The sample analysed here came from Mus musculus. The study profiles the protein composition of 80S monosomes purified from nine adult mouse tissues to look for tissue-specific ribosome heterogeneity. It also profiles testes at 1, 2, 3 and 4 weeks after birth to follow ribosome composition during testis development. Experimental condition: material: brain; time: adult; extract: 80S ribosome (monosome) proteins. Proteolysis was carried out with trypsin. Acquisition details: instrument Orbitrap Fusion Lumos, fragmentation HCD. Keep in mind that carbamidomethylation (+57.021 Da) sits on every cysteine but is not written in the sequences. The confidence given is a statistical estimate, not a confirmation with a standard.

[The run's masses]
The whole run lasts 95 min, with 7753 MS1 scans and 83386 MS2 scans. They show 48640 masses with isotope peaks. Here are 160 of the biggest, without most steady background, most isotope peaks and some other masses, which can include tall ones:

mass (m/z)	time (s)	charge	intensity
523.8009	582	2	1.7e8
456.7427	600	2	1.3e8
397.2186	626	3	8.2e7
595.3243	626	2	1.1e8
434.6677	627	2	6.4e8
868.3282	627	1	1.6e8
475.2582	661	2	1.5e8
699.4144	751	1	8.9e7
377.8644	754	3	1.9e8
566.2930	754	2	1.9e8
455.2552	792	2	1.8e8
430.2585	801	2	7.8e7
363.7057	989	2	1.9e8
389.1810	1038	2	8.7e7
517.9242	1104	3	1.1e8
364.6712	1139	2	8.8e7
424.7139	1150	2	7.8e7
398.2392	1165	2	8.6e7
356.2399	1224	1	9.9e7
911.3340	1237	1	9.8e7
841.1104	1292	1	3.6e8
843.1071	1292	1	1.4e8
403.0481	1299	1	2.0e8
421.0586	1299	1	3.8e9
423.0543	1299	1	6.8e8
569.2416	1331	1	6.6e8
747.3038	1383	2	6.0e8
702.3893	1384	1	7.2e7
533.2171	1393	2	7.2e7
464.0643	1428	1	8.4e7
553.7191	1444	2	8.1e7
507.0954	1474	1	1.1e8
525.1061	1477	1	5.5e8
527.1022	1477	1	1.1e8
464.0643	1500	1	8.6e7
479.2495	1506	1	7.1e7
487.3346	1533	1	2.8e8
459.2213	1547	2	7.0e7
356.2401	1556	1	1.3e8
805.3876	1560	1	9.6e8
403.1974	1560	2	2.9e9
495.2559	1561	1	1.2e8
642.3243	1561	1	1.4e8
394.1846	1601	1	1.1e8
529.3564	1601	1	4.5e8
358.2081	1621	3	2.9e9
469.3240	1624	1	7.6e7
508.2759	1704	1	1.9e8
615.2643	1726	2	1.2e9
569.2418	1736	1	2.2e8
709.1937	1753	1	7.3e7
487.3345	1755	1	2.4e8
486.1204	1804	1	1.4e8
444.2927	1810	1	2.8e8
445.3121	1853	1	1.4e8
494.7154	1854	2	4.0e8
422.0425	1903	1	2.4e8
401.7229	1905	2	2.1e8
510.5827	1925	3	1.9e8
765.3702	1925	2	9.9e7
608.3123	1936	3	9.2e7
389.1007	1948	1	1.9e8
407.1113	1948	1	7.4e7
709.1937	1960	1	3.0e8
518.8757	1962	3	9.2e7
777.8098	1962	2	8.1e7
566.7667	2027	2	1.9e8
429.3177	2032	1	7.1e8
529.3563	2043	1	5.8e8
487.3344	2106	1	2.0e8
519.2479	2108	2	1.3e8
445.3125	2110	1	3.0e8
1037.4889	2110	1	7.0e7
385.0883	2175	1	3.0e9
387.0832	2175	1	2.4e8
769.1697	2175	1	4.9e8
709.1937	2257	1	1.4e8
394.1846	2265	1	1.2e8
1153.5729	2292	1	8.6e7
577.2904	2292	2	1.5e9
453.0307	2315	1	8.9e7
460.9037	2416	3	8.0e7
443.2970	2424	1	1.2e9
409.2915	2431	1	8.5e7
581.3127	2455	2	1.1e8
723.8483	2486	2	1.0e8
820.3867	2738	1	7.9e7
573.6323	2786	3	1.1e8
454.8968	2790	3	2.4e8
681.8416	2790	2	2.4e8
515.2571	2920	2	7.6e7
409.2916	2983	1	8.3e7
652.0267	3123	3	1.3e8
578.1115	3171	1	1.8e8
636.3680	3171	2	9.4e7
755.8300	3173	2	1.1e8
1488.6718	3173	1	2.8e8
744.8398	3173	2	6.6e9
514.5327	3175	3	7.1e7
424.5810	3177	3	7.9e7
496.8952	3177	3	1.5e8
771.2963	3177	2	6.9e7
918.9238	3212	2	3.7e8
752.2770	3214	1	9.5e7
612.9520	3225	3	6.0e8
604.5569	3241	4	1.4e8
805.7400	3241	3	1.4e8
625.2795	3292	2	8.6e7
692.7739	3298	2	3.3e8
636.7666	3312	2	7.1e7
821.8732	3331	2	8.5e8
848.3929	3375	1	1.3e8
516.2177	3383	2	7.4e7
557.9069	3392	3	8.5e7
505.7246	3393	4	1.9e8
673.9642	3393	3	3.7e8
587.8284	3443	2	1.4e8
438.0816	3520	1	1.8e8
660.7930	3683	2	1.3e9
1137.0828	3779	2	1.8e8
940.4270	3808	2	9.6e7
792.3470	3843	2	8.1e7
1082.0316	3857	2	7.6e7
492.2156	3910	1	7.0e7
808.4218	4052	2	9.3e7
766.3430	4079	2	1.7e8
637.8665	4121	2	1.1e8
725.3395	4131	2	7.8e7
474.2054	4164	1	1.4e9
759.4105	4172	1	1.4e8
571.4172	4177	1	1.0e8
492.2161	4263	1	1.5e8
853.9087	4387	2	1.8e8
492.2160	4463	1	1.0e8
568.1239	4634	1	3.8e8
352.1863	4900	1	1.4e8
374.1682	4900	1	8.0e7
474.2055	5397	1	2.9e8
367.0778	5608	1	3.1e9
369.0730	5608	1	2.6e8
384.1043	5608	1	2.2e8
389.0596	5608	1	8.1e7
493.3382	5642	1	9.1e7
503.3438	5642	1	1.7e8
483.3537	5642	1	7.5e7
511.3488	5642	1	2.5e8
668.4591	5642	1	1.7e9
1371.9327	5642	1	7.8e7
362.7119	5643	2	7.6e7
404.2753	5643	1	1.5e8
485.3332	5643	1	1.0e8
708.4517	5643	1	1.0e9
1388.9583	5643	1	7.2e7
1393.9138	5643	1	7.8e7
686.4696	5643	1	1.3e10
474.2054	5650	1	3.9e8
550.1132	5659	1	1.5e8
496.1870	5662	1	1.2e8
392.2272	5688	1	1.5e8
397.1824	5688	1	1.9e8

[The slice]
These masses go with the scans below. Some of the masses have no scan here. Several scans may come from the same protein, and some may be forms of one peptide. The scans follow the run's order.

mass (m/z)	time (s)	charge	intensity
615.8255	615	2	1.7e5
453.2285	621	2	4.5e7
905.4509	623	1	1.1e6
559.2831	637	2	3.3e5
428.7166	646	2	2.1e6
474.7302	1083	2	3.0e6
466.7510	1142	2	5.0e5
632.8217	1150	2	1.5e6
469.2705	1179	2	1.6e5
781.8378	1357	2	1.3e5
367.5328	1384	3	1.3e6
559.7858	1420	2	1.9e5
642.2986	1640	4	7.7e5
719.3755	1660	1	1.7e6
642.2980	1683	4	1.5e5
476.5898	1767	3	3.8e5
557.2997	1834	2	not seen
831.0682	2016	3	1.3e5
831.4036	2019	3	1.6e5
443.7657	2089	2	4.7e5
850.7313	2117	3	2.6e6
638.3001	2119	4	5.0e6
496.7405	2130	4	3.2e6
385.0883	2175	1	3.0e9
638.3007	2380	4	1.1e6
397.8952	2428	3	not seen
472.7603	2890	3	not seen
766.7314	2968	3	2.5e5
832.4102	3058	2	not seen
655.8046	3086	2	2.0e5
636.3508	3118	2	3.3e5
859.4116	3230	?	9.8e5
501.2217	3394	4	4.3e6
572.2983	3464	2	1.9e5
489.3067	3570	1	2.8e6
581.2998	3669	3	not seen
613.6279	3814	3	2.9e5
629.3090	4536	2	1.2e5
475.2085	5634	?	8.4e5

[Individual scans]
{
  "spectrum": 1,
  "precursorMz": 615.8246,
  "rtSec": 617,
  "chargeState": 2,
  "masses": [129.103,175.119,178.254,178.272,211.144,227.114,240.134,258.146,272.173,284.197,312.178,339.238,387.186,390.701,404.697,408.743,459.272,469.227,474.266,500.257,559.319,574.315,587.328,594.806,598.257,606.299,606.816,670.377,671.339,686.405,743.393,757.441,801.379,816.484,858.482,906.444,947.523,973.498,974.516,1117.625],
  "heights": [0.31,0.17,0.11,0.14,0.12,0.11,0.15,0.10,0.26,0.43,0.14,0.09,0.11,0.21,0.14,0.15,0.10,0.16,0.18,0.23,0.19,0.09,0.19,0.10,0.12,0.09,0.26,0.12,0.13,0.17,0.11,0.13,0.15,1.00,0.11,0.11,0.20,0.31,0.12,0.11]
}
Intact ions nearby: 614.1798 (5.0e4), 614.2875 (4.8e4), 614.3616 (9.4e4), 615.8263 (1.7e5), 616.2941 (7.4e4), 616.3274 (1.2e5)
Assignments:
175.119,y1
459.272,y4
587.328,y5
686.405,y6
757.441,y7
858.482,y8
973.498,y9
258.146,b2
240.134,b2-H2O
606.816,prec-H2O++
387.186,internal-DTAV
Candidate: EKDTAVQGNIR (confidence 99%)
From: Peflin (Pef1, Q8BFY6)

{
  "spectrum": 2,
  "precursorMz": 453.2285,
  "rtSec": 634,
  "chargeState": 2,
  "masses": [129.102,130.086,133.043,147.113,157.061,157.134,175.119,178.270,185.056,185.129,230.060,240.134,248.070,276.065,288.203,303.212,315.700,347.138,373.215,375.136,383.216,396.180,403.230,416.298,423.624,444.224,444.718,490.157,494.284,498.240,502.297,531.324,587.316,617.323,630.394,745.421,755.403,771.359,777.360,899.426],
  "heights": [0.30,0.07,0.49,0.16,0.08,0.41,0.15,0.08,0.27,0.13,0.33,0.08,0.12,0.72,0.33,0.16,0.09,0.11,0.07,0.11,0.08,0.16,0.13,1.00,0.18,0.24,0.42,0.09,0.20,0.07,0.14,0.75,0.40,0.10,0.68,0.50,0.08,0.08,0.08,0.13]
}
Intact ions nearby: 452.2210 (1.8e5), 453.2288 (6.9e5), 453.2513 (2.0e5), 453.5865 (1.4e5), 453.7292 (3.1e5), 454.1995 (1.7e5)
Assignments:
147.113,y1
303.212,y2
416.298,y3
531.324,y4
630.394,y5
315.700,y5++
745.421,y6
373.215,y6++
276.065,b2
375.136,b3
490.157,b4
129.102,y1-H2O
130.086,y1-NH3
133.043,a1
248.070,a2
347.138,a3
444.224,prec-H2O++
444.718,prec-NH3++
Candidate: CDVDIRK (confidence 99%)
From: Actin, cytoplasmic 2 (Actg1, P63260) (or a close relative)

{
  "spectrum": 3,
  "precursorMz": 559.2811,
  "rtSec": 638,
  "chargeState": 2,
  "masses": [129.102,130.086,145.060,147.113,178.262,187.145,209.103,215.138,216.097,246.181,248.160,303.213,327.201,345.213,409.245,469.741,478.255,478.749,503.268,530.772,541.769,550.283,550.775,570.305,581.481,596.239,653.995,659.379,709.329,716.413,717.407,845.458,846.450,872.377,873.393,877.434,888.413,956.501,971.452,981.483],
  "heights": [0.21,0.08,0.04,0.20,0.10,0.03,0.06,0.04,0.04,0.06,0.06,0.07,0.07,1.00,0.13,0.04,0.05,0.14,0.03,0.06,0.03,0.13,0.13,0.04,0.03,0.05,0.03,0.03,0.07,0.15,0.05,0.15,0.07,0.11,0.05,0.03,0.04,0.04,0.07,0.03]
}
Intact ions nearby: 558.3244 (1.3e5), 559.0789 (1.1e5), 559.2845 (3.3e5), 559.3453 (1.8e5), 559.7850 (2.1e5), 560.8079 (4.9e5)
Assignments:
147.113,y1
246.181,y2
409.245,y3
659.379,y5
716.413,y6
845.458,y7
530.772,y9++
145.060,b2
596.239,b6
709.329,b7
872.377,b8
971.452,b9
129.102,y1-H2O
130.086,y1-NH3
956.501,y8-NH3
478.255,y8-H2O++
478.749,y8-NH3++
550.283,prec-H2O++
550.775,prec-NH3++
216.097,internal-SQ
Candidate: GSQEGHIYVK (confidence 90%)
From: Opalin (Opalin, Q7M750)

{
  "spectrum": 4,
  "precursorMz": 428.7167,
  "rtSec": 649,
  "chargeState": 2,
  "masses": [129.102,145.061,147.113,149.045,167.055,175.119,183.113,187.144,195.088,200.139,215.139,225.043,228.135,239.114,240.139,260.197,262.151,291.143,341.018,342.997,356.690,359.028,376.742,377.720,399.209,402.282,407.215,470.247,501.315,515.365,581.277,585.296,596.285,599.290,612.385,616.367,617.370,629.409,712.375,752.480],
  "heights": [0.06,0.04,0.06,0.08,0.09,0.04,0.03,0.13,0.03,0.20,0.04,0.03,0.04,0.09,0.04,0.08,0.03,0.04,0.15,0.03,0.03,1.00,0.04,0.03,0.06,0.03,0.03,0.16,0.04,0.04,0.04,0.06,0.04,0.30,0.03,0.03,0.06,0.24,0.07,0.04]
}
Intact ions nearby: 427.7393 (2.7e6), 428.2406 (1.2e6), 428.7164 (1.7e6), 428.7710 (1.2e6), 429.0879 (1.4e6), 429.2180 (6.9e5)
Assignments:
175.119,y1
262.151,y2
399.209,y3
470.247,y4
599.290,y5
712.375,y6
356.690,y6++
145.061,b1
581.277,y5-H2O
291.143,y5-H2O++
Candidate: [Carbamyl]-TIEAHSR (confidence 90%)
From: Dihydropyrimidinase-related protein 2 (Dpysl2, O08553)

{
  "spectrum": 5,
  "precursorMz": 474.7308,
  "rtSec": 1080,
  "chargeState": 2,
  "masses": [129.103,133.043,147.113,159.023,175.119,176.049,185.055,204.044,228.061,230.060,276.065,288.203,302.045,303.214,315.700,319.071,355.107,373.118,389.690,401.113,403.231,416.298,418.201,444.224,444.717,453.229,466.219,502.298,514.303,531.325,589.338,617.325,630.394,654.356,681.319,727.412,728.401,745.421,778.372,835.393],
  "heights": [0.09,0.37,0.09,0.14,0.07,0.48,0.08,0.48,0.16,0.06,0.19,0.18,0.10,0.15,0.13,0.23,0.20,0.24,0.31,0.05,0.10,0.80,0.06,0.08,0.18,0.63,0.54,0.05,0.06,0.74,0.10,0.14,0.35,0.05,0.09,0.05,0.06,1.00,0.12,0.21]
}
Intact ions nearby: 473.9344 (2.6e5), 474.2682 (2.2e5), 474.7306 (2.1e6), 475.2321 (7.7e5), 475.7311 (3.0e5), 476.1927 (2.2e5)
Against scan 2, the neutral mass is about 43.00 Da heavier. Shared peaks include that scan's y1, y2, y3, y4, y5, y5++ and y6. Shifted by that mass: scan 2's b2 to 319.071.
Assignments:
147.113,y1
303.214,y2
416.298,y3
531.325,y4
630.394,y5
315.700,y5++
745.421,y6
204.044,b1
319.071,b2
129.103,y1-H2O
514.303,y4-NH3
727.412,y6-H2O
728.401,y6-NH3
176.049,a1
466.219,prec-NH3++
133.043,imm(C(cam))
Candidate: [Carbamyl]-CDVDIRK (confidence 90%)
From: Actin, cytoplasmic 2 (Actg1, P63260) (or a close relative)

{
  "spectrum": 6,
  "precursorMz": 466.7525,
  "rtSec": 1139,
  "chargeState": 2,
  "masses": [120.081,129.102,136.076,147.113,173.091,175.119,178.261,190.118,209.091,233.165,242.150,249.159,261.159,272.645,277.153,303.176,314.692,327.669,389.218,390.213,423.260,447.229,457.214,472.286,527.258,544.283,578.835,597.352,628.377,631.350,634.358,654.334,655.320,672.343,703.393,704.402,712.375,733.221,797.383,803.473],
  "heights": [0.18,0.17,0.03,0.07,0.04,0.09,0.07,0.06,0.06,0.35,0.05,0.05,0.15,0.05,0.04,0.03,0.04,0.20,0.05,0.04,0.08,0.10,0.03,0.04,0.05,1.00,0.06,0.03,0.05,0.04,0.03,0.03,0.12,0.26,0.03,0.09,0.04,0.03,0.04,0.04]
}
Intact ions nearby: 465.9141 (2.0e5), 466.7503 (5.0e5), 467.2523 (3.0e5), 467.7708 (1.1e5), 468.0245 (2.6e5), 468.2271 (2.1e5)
Assignments:
175.119,y1
303.176,y2
390.213,y3
447.229,y4
544.283,y5
272.645,y5++
672.343,y6
261.159,b2
389.218,b3
527.258,y5-NH3
654.334,y6-H2O
655.320,y6-NH3
327.669,y6-H2O++
233.165,a2
242.150,internal-LQ
120.081,imm(F)
Candidate: FLQPGSQR (confidence 99%)
From: Glutathione S-transferase A4 (Gsta4, P24472) (or a close relative)

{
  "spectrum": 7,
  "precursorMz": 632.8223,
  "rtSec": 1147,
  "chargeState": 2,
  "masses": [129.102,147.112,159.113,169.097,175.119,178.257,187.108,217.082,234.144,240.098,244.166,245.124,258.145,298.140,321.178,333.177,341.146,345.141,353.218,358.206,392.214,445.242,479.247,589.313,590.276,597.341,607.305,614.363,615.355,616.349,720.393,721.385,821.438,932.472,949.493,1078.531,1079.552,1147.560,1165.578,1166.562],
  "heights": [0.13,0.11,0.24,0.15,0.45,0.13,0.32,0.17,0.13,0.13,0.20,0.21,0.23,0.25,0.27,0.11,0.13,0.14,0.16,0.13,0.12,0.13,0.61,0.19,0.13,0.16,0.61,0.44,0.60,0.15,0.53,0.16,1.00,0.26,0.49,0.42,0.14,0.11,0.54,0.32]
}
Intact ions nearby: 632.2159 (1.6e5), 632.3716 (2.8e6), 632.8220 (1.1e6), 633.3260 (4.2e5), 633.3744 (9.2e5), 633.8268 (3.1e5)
Assignments:
147.112,y1
234.144,y2
321.178,y3
392.214,y4
479.247,y5
607.305,y6
720.393,y7
821.438,y8
949.493,y9
1078.531,y10
1165.578,y11
187.108,b2
129.102,y1-H2O
590.276,y6-NH3
932.472,y9-NH3
1147.560,y11-H2O
169.097,b2-H2O
298.140,b3-H2O
159.113,a2
217.082,internal-SE
345.141,internal-SEQ
Candidate: VSEQTLQSASSK (confidence 99%)
From: Synaptojanin-1 (Synj1, Q8CHC4)

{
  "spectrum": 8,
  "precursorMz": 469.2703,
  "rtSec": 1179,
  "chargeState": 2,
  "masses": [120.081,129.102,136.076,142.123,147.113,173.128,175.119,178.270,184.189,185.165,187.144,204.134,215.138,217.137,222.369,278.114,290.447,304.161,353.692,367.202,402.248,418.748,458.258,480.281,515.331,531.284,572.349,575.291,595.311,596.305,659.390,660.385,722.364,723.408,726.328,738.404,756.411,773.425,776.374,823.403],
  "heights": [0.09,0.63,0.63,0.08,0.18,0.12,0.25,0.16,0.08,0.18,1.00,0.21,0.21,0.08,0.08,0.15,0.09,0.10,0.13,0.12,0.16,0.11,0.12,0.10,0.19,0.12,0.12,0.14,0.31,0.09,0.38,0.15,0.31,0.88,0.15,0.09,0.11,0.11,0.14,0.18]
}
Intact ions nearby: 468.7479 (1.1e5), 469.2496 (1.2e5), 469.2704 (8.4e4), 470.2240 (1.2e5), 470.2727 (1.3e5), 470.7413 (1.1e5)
Assignments:
147.113,y1
204.134,y2
367.202,y3
480.281,y4
595.311,y5
723.408,y6
418.748,y7++
215.138,b2
458.258,b4
129.102,y1-H2O
353.692,y6-NH3++
773.425,b7-H2O
187.144,a2
136.076,imm(Y)
Candidate: TLKDLYGK (confidence 99%)
From: Synaptojanin-1 (Synj1, Q8CHC4)

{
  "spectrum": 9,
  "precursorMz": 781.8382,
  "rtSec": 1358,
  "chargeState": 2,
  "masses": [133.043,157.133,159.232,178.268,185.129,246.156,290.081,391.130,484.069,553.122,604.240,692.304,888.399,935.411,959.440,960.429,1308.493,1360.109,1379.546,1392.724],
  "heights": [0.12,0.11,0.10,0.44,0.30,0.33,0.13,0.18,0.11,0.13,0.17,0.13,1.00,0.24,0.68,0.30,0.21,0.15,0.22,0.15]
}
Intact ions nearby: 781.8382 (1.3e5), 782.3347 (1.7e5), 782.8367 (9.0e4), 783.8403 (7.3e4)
Assignments:
246.156,y2
888.399,y8
959.440,y9
290.081,b2
391.130,b3
604.240,b5
133.043,a1
Candidate: CETNVAPNCGVDAR (confidence 90%)
From: Protein kinase C epsilon type (Prkce, P16054)

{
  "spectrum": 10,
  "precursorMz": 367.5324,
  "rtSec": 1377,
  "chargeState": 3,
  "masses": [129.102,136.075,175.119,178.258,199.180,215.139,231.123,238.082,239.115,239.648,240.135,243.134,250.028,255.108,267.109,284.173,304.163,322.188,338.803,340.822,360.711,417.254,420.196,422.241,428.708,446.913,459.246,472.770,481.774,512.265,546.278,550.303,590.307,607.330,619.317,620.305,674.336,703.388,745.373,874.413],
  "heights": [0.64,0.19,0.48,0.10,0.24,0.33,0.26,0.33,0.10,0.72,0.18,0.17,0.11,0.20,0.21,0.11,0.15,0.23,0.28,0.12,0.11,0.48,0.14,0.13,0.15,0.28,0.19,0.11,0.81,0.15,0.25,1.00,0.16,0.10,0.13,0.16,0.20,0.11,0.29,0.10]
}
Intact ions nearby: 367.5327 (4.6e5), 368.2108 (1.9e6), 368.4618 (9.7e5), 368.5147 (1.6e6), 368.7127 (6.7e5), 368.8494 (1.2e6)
Assignments:
175.119,y1
322.188,y2
459.246,y3
546.278,y4
674.336,y5
745.373,y6
874.413,y7
428.708,y7-H2O++
199.180,a2
Candidate: LLEAQSHFR (confidence 99%)
From: Spectrin alpha chain, non-erythrocytic 1 (Sptan1, P16546)

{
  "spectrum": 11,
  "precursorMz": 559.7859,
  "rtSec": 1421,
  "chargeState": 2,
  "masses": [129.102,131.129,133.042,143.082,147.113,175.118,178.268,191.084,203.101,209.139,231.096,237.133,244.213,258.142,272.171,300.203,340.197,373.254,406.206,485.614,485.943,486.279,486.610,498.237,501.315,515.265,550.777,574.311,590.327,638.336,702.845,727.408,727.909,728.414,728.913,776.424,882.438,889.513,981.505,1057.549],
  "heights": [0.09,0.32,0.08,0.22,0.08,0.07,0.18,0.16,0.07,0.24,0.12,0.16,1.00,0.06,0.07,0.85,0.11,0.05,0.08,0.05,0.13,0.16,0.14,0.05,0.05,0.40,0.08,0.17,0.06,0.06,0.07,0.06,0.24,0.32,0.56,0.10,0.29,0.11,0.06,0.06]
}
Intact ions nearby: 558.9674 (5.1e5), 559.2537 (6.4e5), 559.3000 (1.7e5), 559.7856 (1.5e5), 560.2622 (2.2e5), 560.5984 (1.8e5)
Assignments:
147.113,y1
406.206,y3
590.327,y5
882.438,y7
981.505,y8
237.133,b2
129.102,y1-H2O
209.139,a2
550.777,prec-H2O++
133.042,imm(C(cam))
Candidate: HVYEIACVK (confidence 90%)
From: Large ribosomal subunit protein uL11m (Mrpl11, Q9CQF0)

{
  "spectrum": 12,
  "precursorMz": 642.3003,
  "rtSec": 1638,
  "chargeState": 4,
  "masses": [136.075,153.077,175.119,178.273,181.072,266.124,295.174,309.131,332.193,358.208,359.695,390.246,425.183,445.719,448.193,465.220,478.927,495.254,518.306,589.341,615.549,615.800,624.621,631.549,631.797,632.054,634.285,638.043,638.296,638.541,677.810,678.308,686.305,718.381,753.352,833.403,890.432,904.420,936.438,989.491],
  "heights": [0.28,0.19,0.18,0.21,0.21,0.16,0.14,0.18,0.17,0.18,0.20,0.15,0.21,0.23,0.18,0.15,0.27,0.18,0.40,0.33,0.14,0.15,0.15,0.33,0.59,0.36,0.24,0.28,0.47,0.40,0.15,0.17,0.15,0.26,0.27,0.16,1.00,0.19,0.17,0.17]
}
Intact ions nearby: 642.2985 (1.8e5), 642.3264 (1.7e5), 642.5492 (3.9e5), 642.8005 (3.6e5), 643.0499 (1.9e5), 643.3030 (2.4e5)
Assignments:
175.119,y1
390.246,y3
518.306,y4
589.341,y5
295.174,y5++
718.381,y6
359.695,y6++
833.403,y7
890.432,y8
445.719,y8++
989.491,y9
495.254,y9++
677.810,y12++
936.438,y17++
624.621,y17+++
753.352,y21+++
181.072,b1
309.131,b2
465.220,b4
448.193,b4-NH3
678.308,b6-NH3
153.077,a1
638.043,prec-NH3++++
136.075,imm(Y)
638.296,prec-NH3++++ 13C
638.541,prec-NH3++++ 13C2
Candidate: [Carbamyl]-HQGVMVGM[Oxidation]GQKDSYVGDEAQSKR (confidence 70%); alternatively [Carbamyl]-HQGVM[Oxidation]VGMGQKDSYVGDEAQSKR (confidence 20%)
Too few site-determining ions to place the modification firmly.
From: Actin, cytoplasmic 2 (Actg1, P63260) (or a close relative)

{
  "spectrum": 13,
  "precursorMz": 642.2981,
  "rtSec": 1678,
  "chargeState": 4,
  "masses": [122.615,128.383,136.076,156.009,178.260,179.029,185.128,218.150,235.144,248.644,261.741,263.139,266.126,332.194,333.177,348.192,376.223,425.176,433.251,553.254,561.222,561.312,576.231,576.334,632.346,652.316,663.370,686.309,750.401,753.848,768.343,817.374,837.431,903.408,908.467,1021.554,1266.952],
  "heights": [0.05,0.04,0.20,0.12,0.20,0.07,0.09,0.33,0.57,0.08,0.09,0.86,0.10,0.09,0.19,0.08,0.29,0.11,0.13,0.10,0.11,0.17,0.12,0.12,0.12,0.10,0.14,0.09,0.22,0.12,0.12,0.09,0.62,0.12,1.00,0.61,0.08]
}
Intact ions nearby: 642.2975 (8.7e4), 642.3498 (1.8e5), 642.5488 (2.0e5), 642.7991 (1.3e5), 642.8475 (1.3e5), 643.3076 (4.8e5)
Assignments:
433.251,y3
561.312,y4
632.346,y5
266.126,b2
553.254,b5
652.316,b6
686.309,b13++
817.374,b15++
136.076,imm(Y)
Candidate: HQGVMVGM[Oxidation]GQKDSYVGDEAQSK[Carbamyl]R (confidence 40%)
From: Actin, cytoplasmic 2 (Actg1, P63260) (or a close relative), if the peptide is right

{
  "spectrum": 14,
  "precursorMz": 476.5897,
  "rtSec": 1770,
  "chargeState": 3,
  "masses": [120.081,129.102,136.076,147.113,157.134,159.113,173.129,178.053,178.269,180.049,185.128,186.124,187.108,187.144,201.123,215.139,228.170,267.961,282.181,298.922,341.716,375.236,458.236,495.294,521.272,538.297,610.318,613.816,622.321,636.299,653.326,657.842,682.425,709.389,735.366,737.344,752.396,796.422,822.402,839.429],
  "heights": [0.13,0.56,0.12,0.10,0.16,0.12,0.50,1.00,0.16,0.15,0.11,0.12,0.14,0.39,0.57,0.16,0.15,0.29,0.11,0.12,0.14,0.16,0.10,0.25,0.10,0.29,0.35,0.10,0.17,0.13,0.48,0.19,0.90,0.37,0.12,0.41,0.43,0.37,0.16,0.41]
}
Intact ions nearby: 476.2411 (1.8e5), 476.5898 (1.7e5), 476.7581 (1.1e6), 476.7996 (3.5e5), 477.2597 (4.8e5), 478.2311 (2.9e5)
Assignments:
147.113,y1
622.321,y10++
657.842,y11++
185.128,b2
129.102,y1-H2O
613.816,y10-NH3++
157.134,a2
Candidate: LAELSLHMKEEK (confidence 90%)
From: Calcium-binding and coiled-coil domain-containing protein 1 (Calcoco1, Q8CGU1)

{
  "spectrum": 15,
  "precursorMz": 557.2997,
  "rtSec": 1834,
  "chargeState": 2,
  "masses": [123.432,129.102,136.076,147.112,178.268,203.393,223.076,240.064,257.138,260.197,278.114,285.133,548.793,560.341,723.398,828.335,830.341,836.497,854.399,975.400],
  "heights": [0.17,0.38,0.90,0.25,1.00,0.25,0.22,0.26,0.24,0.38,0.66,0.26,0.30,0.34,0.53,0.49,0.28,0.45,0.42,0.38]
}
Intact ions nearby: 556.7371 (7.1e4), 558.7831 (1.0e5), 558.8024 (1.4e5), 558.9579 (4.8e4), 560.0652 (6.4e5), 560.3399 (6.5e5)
Assignments:
147.112,y1
260.197,y2
560.341,y5
723.398,y6
836.497,y7
278.114,b2
854.399,b7
129.102,y1-H2O
548.793,prec-NH3++
136.076,imm(Y)
Candidate: YNLYGKDLK (confidence 99%)
From: Glutathione S-transferase A4 (Gsta4, P24472)

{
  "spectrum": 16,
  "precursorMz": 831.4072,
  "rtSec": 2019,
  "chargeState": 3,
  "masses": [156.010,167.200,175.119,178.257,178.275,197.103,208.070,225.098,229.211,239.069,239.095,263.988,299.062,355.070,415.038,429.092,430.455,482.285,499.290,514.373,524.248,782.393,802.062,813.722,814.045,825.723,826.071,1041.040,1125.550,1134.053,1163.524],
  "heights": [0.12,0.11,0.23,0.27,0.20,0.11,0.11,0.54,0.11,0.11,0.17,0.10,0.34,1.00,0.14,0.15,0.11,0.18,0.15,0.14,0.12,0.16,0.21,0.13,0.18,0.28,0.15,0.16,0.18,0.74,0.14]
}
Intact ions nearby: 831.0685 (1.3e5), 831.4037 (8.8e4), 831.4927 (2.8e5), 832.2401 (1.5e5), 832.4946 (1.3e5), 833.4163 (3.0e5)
Assignments:
175.119,y1
482.285,y4
782.393,y7
1125.550,y10
1041.040,y18++
1134.053,y20++
802.062,y21+++
225.098,b2
524.248,b5
197.103,a2
Candidate: SHGELSEERDILSQQQGDHVAR picked at isotope +1 (confidence 90%)
From: Calcium-binding and coiled-coil domain-containing protein 1 (Calcoco1, Q8CGU1)

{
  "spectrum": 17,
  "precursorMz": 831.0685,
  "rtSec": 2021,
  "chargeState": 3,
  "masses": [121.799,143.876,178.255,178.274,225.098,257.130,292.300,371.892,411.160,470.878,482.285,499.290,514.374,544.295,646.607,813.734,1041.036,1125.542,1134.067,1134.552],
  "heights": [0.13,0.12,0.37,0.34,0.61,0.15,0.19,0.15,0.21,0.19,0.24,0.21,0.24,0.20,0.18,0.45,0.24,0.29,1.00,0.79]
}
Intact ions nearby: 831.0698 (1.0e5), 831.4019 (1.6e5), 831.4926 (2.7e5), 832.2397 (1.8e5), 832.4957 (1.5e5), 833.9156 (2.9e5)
Assignments:
482.285,y4
1125.542,y10
1041.036,y18++
1134.067,y20++
225.098,b2
411.160,b4
Candidate: SHGELSEERDILSQQQGDHVAR (confidence 60%)
From: Calcium-binding and coiled-coil domain-containing protein 1 (Calcoco1, Q8CGU1), if the peptide is right

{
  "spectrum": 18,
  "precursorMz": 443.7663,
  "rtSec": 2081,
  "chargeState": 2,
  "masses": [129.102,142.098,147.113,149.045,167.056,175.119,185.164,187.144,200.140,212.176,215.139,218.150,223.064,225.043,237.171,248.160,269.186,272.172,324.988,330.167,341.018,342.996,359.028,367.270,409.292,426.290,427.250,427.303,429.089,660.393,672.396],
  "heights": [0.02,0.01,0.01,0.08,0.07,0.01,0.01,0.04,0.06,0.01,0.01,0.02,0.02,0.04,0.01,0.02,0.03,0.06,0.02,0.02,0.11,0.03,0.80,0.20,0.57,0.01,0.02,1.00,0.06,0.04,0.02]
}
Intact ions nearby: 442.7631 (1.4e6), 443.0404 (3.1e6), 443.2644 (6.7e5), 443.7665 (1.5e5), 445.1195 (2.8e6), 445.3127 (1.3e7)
Assignments:
147.113,y1
248.160,y2
672.396,y6
215.139,b2
129.102,y1-H2O
427.250,y4-NH3
187.144,a2
Candidate: LTIDPVTK (confidence 90%)
From: Predicted gene 5893 (Gm5893, A0AAA9WW42)

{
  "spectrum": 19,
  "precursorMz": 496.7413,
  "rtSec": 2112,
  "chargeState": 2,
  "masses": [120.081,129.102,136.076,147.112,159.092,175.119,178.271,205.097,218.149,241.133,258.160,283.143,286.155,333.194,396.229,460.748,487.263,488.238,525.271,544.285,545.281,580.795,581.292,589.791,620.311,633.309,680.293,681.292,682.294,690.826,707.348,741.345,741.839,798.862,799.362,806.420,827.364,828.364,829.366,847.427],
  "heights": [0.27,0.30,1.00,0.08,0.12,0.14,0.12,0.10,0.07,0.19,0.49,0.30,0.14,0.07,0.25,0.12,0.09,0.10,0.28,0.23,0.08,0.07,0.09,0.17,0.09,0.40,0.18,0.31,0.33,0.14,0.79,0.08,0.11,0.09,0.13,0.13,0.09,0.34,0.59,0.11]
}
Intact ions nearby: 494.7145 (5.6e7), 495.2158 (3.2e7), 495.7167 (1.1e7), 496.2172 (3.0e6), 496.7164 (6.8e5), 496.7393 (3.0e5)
Assignments: none
Candidate: unidentified

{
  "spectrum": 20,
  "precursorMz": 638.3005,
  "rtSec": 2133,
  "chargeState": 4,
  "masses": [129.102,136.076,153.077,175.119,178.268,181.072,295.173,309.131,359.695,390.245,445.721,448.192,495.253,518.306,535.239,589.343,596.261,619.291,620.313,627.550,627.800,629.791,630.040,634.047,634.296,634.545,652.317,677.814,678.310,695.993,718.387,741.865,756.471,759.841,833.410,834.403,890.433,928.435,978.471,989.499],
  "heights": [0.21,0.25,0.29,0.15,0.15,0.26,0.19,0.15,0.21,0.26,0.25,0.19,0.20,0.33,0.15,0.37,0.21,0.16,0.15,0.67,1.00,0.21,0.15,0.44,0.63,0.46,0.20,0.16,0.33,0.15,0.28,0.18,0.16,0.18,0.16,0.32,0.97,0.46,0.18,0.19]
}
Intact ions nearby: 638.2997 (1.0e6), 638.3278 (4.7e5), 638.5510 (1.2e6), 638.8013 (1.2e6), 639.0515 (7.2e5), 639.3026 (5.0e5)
Assignments:
175.119,y1
390.245,y3
518.306,y4
589.343,y5
295.173,y5++
718.387,y6
359.695,y6++
833.410,y7
890.433,y8
445.721,y8++
989.499,y9
495.253,y9++
677.814,y12++
741.865,y13++
834.403,y15++
928.435,y17++
619.291,y17+++
652.317,y18+++
695.993,y19+++
181.072,b1
309.131,b2
596.261,b5
448.192,b4-NH3
153.077,a1
634.047,prec-NH3++++
136.076,imm(Y)
634.296,prec-NH3++++ 13C
634.545,prec-NH3++++ 13C2
Candidate: [Carbamyl]-HQGVMVGMGQKDSYVGDEAQSKR (confidence 85%)
From: Actin, cytoplasmic 2 (Actg1, P63260) (or a close relative)

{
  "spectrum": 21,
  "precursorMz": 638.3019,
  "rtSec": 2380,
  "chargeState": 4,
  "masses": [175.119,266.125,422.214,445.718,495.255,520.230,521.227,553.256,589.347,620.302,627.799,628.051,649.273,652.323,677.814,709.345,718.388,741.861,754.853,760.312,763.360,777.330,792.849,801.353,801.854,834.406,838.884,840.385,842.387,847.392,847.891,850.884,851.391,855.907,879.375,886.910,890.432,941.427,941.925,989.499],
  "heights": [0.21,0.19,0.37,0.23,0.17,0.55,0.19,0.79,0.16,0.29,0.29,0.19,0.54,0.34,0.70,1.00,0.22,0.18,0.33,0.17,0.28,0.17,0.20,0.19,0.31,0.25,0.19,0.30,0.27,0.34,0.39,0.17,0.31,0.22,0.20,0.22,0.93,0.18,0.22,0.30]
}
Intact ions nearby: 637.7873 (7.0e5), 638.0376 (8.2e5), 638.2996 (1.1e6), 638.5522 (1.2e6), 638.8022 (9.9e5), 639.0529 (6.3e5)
The same precursor as scan 20, but 4 min later. A modification may sit on another residue here, which would move the fragments between the two sites. Recurring here: scan 20's y1, y5, y6, y8, y8++, y9, y9++ and y12++.
Assignments:
175.119,y1
589.347,y5
718.388,y6
890.432,y8
445.718,y8++
989.499,y9
495.255,y9++
620.302,y11++
677.814,y12++
763.360,y13++
855.907,y15++
266.125,b2
422.214,b4
553.256,b5
652.323,b6
709.345,b7
840.385,b8
754.853,y13-NH3++
847.392,y15-NH3++
941.427,y17-NH3++
850.884,b16-NH3++
847.891,y15-NH3++ 13C
851.391,b16-NH3++ 13C
941.925,y17-NH3++ 13C
Candidate: HQGVMVGMGQK[Carbamyl]DSYVGDEAQSKR (confidence 85%)
From: Actin, cytoplasmic 2 (Actg1, P63260) (or a close relative)

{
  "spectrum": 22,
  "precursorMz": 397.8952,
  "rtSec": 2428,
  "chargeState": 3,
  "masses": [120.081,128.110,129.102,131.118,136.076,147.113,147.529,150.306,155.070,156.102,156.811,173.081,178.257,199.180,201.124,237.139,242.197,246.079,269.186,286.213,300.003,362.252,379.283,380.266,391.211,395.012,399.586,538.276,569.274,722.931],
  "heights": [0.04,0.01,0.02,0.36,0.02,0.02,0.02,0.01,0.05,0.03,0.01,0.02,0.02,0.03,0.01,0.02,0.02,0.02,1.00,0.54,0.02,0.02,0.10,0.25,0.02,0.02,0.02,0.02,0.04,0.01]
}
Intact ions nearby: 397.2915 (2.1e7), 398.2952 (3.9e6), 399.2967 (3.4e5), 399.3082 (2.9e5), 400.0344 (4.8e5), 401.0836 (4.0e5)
Assignments: none
Candidate: unknown

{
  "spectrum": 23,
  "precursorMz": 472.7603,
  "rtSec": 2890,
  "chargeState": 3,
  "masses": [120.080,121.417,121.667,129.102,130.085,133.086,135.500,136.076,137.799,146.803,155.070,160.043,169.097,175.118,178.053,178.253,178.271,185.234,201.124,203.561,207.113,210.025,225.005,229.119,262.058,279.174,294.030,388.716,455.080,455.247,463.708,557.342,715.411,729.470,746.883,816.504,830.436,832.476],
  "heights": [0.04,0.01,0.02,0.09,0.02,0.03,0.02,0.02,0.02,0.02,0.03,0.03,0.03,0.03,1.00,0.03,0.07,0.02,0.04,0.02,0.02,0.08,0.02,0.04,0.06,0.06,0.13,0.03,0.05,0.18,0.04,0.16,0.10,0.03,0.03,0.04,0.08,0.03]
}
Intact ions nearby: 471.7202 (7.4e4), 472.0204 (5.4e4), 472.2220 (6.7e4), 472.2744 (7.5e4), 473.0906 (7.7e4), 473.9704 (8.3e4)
Assignments: none
Candidate: unidentified

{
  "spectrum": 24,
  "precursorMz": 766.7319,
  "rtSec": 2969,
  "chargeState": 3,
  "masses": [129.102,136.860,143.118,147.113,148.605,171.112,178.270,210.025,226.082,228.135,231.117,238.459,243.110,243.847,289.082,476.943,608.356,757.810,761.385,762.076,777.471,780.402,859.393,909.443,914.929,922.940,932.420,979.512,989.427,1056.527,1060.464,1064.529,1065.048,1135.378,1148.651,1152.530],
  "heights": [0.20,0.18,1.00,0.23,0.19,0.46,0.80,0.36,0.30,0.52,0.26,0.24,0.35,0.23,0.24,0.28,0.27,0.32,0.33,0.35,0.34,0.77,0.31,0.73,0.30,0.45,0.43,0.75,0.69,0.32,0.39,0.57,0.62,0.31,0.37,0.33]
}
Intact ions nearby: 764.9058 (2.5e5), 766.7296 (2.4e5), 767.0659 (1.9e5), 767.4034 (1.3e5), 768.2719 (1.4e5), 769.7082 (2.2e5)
Assignments:
147.113,y1
608.356,y5
780.402,y7
909.443,y8
922.940,y16++
1064.529,y19++
171.112,b2
228.135,b3
777.471,b8
129.102,y1-H2O
143.118,a2
Candidate: AVGLISHVLEQNQEGDAAYRK (confidence 90%)
From: Methylglutaconyl-CoA hydratase, mitochondrial (Auh, Q9JLZ3)

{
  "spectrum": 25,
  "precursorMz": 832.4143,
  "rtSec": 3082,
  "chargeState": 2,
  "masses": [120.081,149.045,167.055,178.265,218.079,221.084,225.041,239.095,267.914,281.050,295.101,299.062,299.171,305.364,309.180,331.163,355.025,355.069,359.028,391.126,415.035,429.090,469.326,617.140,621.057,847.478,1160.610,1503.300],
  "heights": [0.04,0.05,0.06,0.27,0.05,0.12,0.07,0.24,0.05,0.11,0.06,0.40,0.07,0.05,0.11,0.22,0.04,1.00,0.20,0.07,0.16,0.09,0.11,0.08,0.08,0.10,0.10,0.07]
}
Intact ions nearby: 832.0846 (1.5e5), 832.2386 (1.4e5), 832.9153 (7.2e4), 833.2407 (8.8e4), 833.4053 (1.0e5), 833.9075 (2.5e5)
Assignments:
847.478,y7
1160.610,y10
391.126,b3
Candidate: CTELNQAWTSLGKR (confidence 60%)
From: Spectrin alpha chain, non-erythrocytic 1 (Sptan1, P16546), if the peptide is right

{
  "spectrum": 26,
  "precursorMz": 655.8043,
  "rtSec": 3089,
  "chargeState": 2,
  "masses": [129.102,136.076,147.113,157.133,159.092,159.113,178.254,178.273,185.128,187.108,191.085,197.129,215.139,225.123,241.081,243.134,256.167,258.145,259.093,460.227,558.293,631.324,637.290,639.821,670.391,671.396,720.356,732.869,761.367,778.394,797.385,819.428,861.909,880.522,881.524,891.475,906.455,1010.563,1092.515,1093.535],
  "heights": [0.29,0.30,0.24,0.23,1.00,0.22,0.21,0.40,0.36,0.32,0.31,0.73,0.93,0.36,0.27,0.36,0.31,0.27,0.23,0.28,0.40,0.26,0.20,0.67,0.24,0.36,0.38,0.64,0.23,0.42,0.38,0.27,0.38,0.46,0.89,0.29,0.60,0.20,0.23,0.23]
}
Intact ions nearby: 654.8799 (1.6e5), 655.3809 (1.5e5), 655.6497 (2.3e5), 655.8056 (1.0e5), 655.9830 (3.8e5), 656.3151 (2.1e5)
Assignments:
147.113,y1
720.356,y7
819.428,y8
906.455,y9
1092.515,y10
129.102,y1-H2O
191.085,a2
159.092,imm(W)
Candidate: SMWSVNGDSISK (confidence 90%)
From: Synaptojanin-1 (Synj1, Q8CHC4)

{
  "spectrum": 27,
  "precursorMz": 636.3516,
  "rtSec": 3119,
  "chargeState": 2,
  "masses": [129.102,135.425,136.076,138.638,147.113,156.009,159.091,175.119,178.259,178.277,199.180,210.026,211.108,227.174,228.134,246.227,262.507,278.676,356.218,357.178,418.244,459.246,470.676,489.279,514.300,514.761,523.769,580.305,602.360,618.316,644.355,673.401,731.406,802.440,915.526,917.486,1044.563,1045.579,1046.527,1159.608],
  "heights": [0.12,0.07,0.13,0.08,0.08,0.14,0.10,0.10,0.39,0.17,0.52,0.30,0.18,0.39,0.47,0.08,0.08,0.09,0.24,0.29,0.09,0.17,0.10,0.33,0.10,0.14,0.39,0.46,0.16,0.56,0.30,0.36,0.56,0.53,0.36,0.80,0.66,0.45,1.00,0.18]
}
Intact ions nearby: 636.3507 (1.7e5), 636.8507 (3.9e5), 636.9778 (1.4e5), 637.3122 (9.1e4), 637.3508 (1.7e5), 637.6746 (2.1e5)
Assignments:
175.119,y1
418.244,y4
602.360,y6
673.401,y7
802.440,y8
915.526,y9
1044.563,y10
228.134,b2
357.178,b3
514.300,y5-NH3
211.108,b2-NH3
Candidate: VQELEAALATAR (confidence 99%)
From: Calcium-binding and coiled-coil domain-containing protein 1 (Calcoco1, Q8CGU1)
Likely also present: ILEWIEGKER, 2+, precursor 636.85. Ions: b2 227.174, b3 356.218, y4 489.279, y5 618.316, y6 731.406, y7 917.486, y8 1046.527, y9 1159.608

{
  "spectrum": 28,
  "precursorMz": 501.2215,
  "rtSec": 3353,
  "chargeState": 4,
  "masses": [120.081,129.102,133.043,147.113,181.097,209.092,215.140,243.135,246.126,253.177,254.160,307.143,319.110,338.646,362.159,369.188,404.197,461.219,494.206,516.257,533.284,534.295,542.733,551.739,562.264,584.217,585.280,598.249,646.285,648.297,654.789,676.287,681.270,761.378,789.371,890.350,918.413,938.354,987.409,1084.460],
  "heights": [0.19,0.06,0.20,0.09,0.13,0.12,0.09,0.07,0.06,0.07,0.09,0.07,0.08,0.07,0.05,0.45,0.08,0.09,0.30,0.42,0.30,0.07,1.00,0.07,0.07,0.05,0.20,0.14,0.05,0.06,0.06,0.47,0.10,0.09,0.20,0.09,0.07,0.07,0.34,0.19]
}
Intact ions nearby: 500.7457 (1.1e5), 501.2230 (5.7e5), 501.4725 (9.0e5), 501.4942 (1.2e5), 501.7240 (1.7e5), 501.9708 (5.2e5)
Assignments: none
Candidate: unidentified

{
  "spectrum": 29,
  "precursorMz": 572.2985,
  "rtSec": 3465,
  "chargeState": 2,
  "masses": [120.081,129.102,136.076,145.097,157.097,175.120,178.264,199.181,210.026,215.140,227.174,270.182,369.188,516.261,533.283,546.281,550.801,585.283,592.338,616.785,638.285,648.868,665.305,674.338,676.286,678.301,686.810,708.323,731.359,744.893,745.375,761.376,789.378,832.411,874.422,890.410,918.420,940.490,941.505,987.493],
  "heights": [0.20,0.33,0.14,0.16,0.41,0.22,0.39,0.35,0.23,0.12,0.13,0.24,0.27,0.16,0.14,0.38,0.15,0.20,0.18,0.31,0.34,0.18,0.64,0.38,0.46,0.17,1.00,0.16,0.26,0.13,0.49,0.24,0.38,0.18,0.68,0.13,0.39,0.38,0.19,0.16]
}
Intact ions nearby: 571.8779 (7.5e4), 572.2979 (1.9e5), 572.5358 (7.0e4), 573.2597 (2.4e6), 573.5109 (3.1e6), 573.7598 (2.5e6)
Relative to scan 10, this peptide measures about 43.01 Da heavier. Recurring here: scan 10's y1, y4, y5, y6 and y7.
Assignments:
175.120,y1
546.281,y4
674.338,y5
745.375,y6
874.422,y7
987.493,y8
157.097,b1
270.182,b2
129.102,a1
120.081,imm(F)
Candidate: [Carbamyl]-LLEAQSHFR (confidence 85%)
From: Spectrin alpha chain, non-erythrocytic 1 (Sptan1, P16546)

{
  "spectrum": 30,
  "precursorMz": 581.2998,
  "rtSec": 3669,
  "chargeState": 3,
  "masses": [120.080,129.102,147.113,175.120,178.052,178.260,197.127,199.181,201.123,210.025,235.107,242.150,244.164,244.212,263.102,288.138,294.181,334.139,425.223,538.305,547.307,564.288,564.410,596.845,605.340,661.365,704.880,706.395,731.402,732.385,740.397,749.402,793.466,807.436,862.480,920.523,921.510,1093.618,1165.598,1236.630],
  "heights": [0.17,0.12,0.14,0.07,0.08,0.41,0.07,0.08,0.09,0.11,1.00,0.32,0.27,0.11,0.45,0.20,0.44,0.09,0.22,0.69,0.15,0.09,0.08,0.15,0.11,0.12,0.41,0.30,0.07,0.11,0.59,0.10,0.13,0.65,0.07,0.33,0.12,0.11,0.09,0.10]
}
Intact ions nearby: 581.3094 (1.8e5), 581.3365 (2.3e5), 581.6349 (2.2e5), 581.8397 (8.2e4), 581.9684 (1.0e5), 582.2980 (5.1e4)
Assignments:
147.113,y1
244.164,y2
793.466,y7
1093.618,y10
547.307,y10++
596.845,y11++
661.365,y12++
704.880,y13++
740.397,y14++
263.102,b2
334.139,b3
129.102,y1-H2O
538.305,y10-H2O++
235.107,a2
120.080,imm(F)
Candidate: DFASEVSNVLNKGHPK (confidence 99%)
From: Signal transducing adapter molecule 1 (Stam, P70297)
Likely also present: GAILTTMLVSR, 2+, precursor 581.34. Ions: y1 175.120, b3 242.150, y5 605.340, y6 706.395, y7 807.436, y8 920.523

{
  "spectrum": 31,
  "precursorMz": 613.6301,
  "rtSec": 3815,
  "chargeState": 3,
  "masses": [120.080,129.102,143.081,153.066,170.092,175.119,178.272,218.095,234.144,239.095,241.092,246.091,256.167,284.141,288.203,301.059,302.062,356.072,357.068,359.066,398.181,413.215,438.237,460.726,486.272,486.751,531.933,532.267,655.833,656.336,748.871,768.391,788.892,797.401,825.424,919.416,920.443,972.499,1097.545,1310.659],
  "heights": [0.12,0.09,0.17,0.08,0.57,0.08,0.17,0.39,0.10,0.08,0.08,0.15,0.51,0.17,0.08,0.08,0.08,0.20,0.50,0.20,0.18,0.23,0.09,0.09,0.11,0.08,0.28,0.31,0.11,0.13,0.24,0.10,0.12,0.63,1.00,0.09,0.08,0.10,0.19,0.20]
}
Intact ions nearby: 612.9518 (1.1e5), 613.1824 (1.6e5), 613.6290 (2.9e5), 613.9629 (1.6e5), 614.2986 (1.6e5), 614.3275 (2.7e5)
Assignments:
234.144,y2
438.237,y4
768.391,y7
1097.545,y10
1310.659,y12
655.833,y12++
748.871,y13++
797.401,y14++
531.933,y14+++
246.091,b2
129.102,y1-H2O
788.892,y14-NH3++
218.095,a2
398.181,internal-PWN
120.080,imm(F)
532.267,y14+++ 13C
656.336,y12++ 13C
Candidate: NMPWNVDTLSKDGFSK (confidence 90%)
From: Hsp90 co-chaperone Cdc37 (Cdc37, Q61081)

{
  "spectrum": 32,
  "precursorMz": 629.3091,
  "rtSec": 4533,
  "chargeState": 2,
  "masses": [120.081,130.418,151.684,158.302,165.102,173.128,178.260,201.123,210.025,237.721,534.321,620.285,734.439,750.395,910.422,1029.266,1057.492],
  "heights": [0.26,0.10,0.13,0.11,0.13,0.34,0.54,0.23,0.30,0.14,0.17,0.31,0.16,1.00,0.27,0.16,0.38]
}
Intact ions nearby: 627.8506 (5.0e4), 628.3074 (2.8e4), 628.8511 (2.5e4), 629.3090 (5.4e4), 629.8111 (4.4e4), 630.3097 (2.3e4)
Assignments:
750.395,y6
910.422,y7
1057.492,y8
201.123,b2
173.128,a2
120.081,imm(F)
Candidate: SIFCPLMSFR (confidence 85%)
From: WD repeat-containing protein 13 (Wdr13, Q91V09)

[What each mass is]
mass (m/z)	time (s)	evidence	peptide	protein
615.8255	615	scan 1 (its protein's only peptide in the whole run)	EKDTAVQGNIR	Pef1 (rests on one peptide)
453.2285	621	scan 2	CDVDIRK	Actg1 (or a close relative)
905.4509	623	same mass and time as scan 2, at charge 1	CDVDIRK	Actg1 (or a close relative)
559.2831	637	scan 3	GSQEGHIYVK	Opalin
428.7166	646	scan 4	[Carbamyl]-TIEAHSR	Dpysl2
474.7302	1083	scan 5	[Carbamyl]-CDVDIRK	Actg1 (or a close relative)
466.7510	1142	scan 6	FLQPGSQR	Gsta4 (or a close relative)
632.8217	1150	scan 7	VSEQTLQSASSK	Synj1
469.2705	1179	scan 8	TLKDLYGK	Synj1
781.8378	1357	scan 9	CETNVAPNCGVDAR	Prkce
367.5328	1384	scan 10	LLEAQSHFR	Sptan1
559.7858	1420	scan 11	HVYEIACVK	Mrpl11
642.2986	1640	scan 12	[Carbamyl]-HQGVMVGM[Oxidation]GQKDSYVGDEAQSKR (site uncertain)	Actg1 (or a close relative)
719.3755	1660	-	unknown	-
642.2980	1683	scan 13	HQGVMVGM[Oxidation]GQKDSYVGDEAQSK[Carbamyl]R (only a guess)	Actg1 (or a close relative), if the peptide is right
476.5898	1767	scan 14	LAELSLHMKEEK	Calcoco1
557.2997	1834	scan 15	YNLYGKDLK	Gsta4
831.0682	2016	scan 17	SHGELSEERDILSQQQGDHVAR (uncertain)	Calcoco1, if the peptide is right
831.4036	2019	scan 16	SHGELSEERDILSQQQGDHVAR picked at isotope +1	Calcoco1
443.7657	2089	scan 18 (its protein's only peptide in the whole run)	LTIDPVTK	Predicted gene 5893 (A0AAA9WW42) (rests on one peptide)
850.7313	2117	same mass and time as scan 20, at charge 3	[Carbamyl]-HQGVMVGMGQKDSYVGDEAQSKR	Actg1 (or a close relative)
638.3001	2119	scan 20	[Carbamyl]-HQGVMVGMGQKDSYVGDEAQSKR	Actg1 (or a close relative)
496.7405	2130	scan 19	unknown	-
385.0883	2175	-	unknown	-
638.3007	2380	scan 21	HQGVMVGMGQK[Carbamyl]DSYVGDEAQSKR	Actg1 (or a close relative)
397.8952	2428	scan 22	unknown	-
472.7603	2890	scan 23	unknown	-
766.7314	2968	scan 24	AVGLISHVLEQNQEGDAAYRK	Auh
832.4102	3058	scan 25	CTELNQAWTSLGKR (uncertain)	Sptan1, if the peptide is right
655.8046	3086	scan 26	SMWSVNGDSISK	Synj1
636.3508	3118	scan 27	VQELEAALATAR	Calcoco1
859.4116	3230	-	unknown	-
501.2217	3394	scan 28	unknown	-
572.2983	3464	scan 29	[Carbamyl]-LLEAQSHFR	Sptan1
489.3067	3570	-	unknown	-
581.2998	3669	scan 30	DFASEVSNVLNKGHPK	Stam
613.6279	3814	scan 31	NMPWNVDTLSKDGFSK	Cdc37
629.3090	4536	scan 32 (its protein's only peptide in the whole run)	SIFCPLMSFR	Wdr13 (rests on one peptide)
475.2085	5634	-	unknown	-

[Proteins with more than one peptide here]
- Scans 2, 5, 12, 20 and 21: 2 peptides of Actin, cytoplasmic 2 (Actg1, P63260). These scans cover residues 40-62 and 285-291 of its 375 residues. Each could also come from a close relative. Scan 13 may belong here too.
- Scans 6 and 15: 2 peptides of Glutathione S-transferase A4 (Gsta4, P24472). These scans cover residues 79-87 and 197-204 of its 222 residues. 1 of the peptides could also come from a close relative.
- Scans 7, 8 and 26: 3 peptides of Synaptojanin-1 (Synj1, Q8CHC4). These scans cover residues 288-295, 427-438 and 504-515 of its 1574 residues.
- Scans 14, 16 and 27: 3 peptides of Calcium-binding and coiled-coil domain-containing protein 1 (Calcoco1, Q8CGU1). These scans cover residues 181-192, 208-229 and 394-405 of its 691 residues. Scan 17 may belong here too.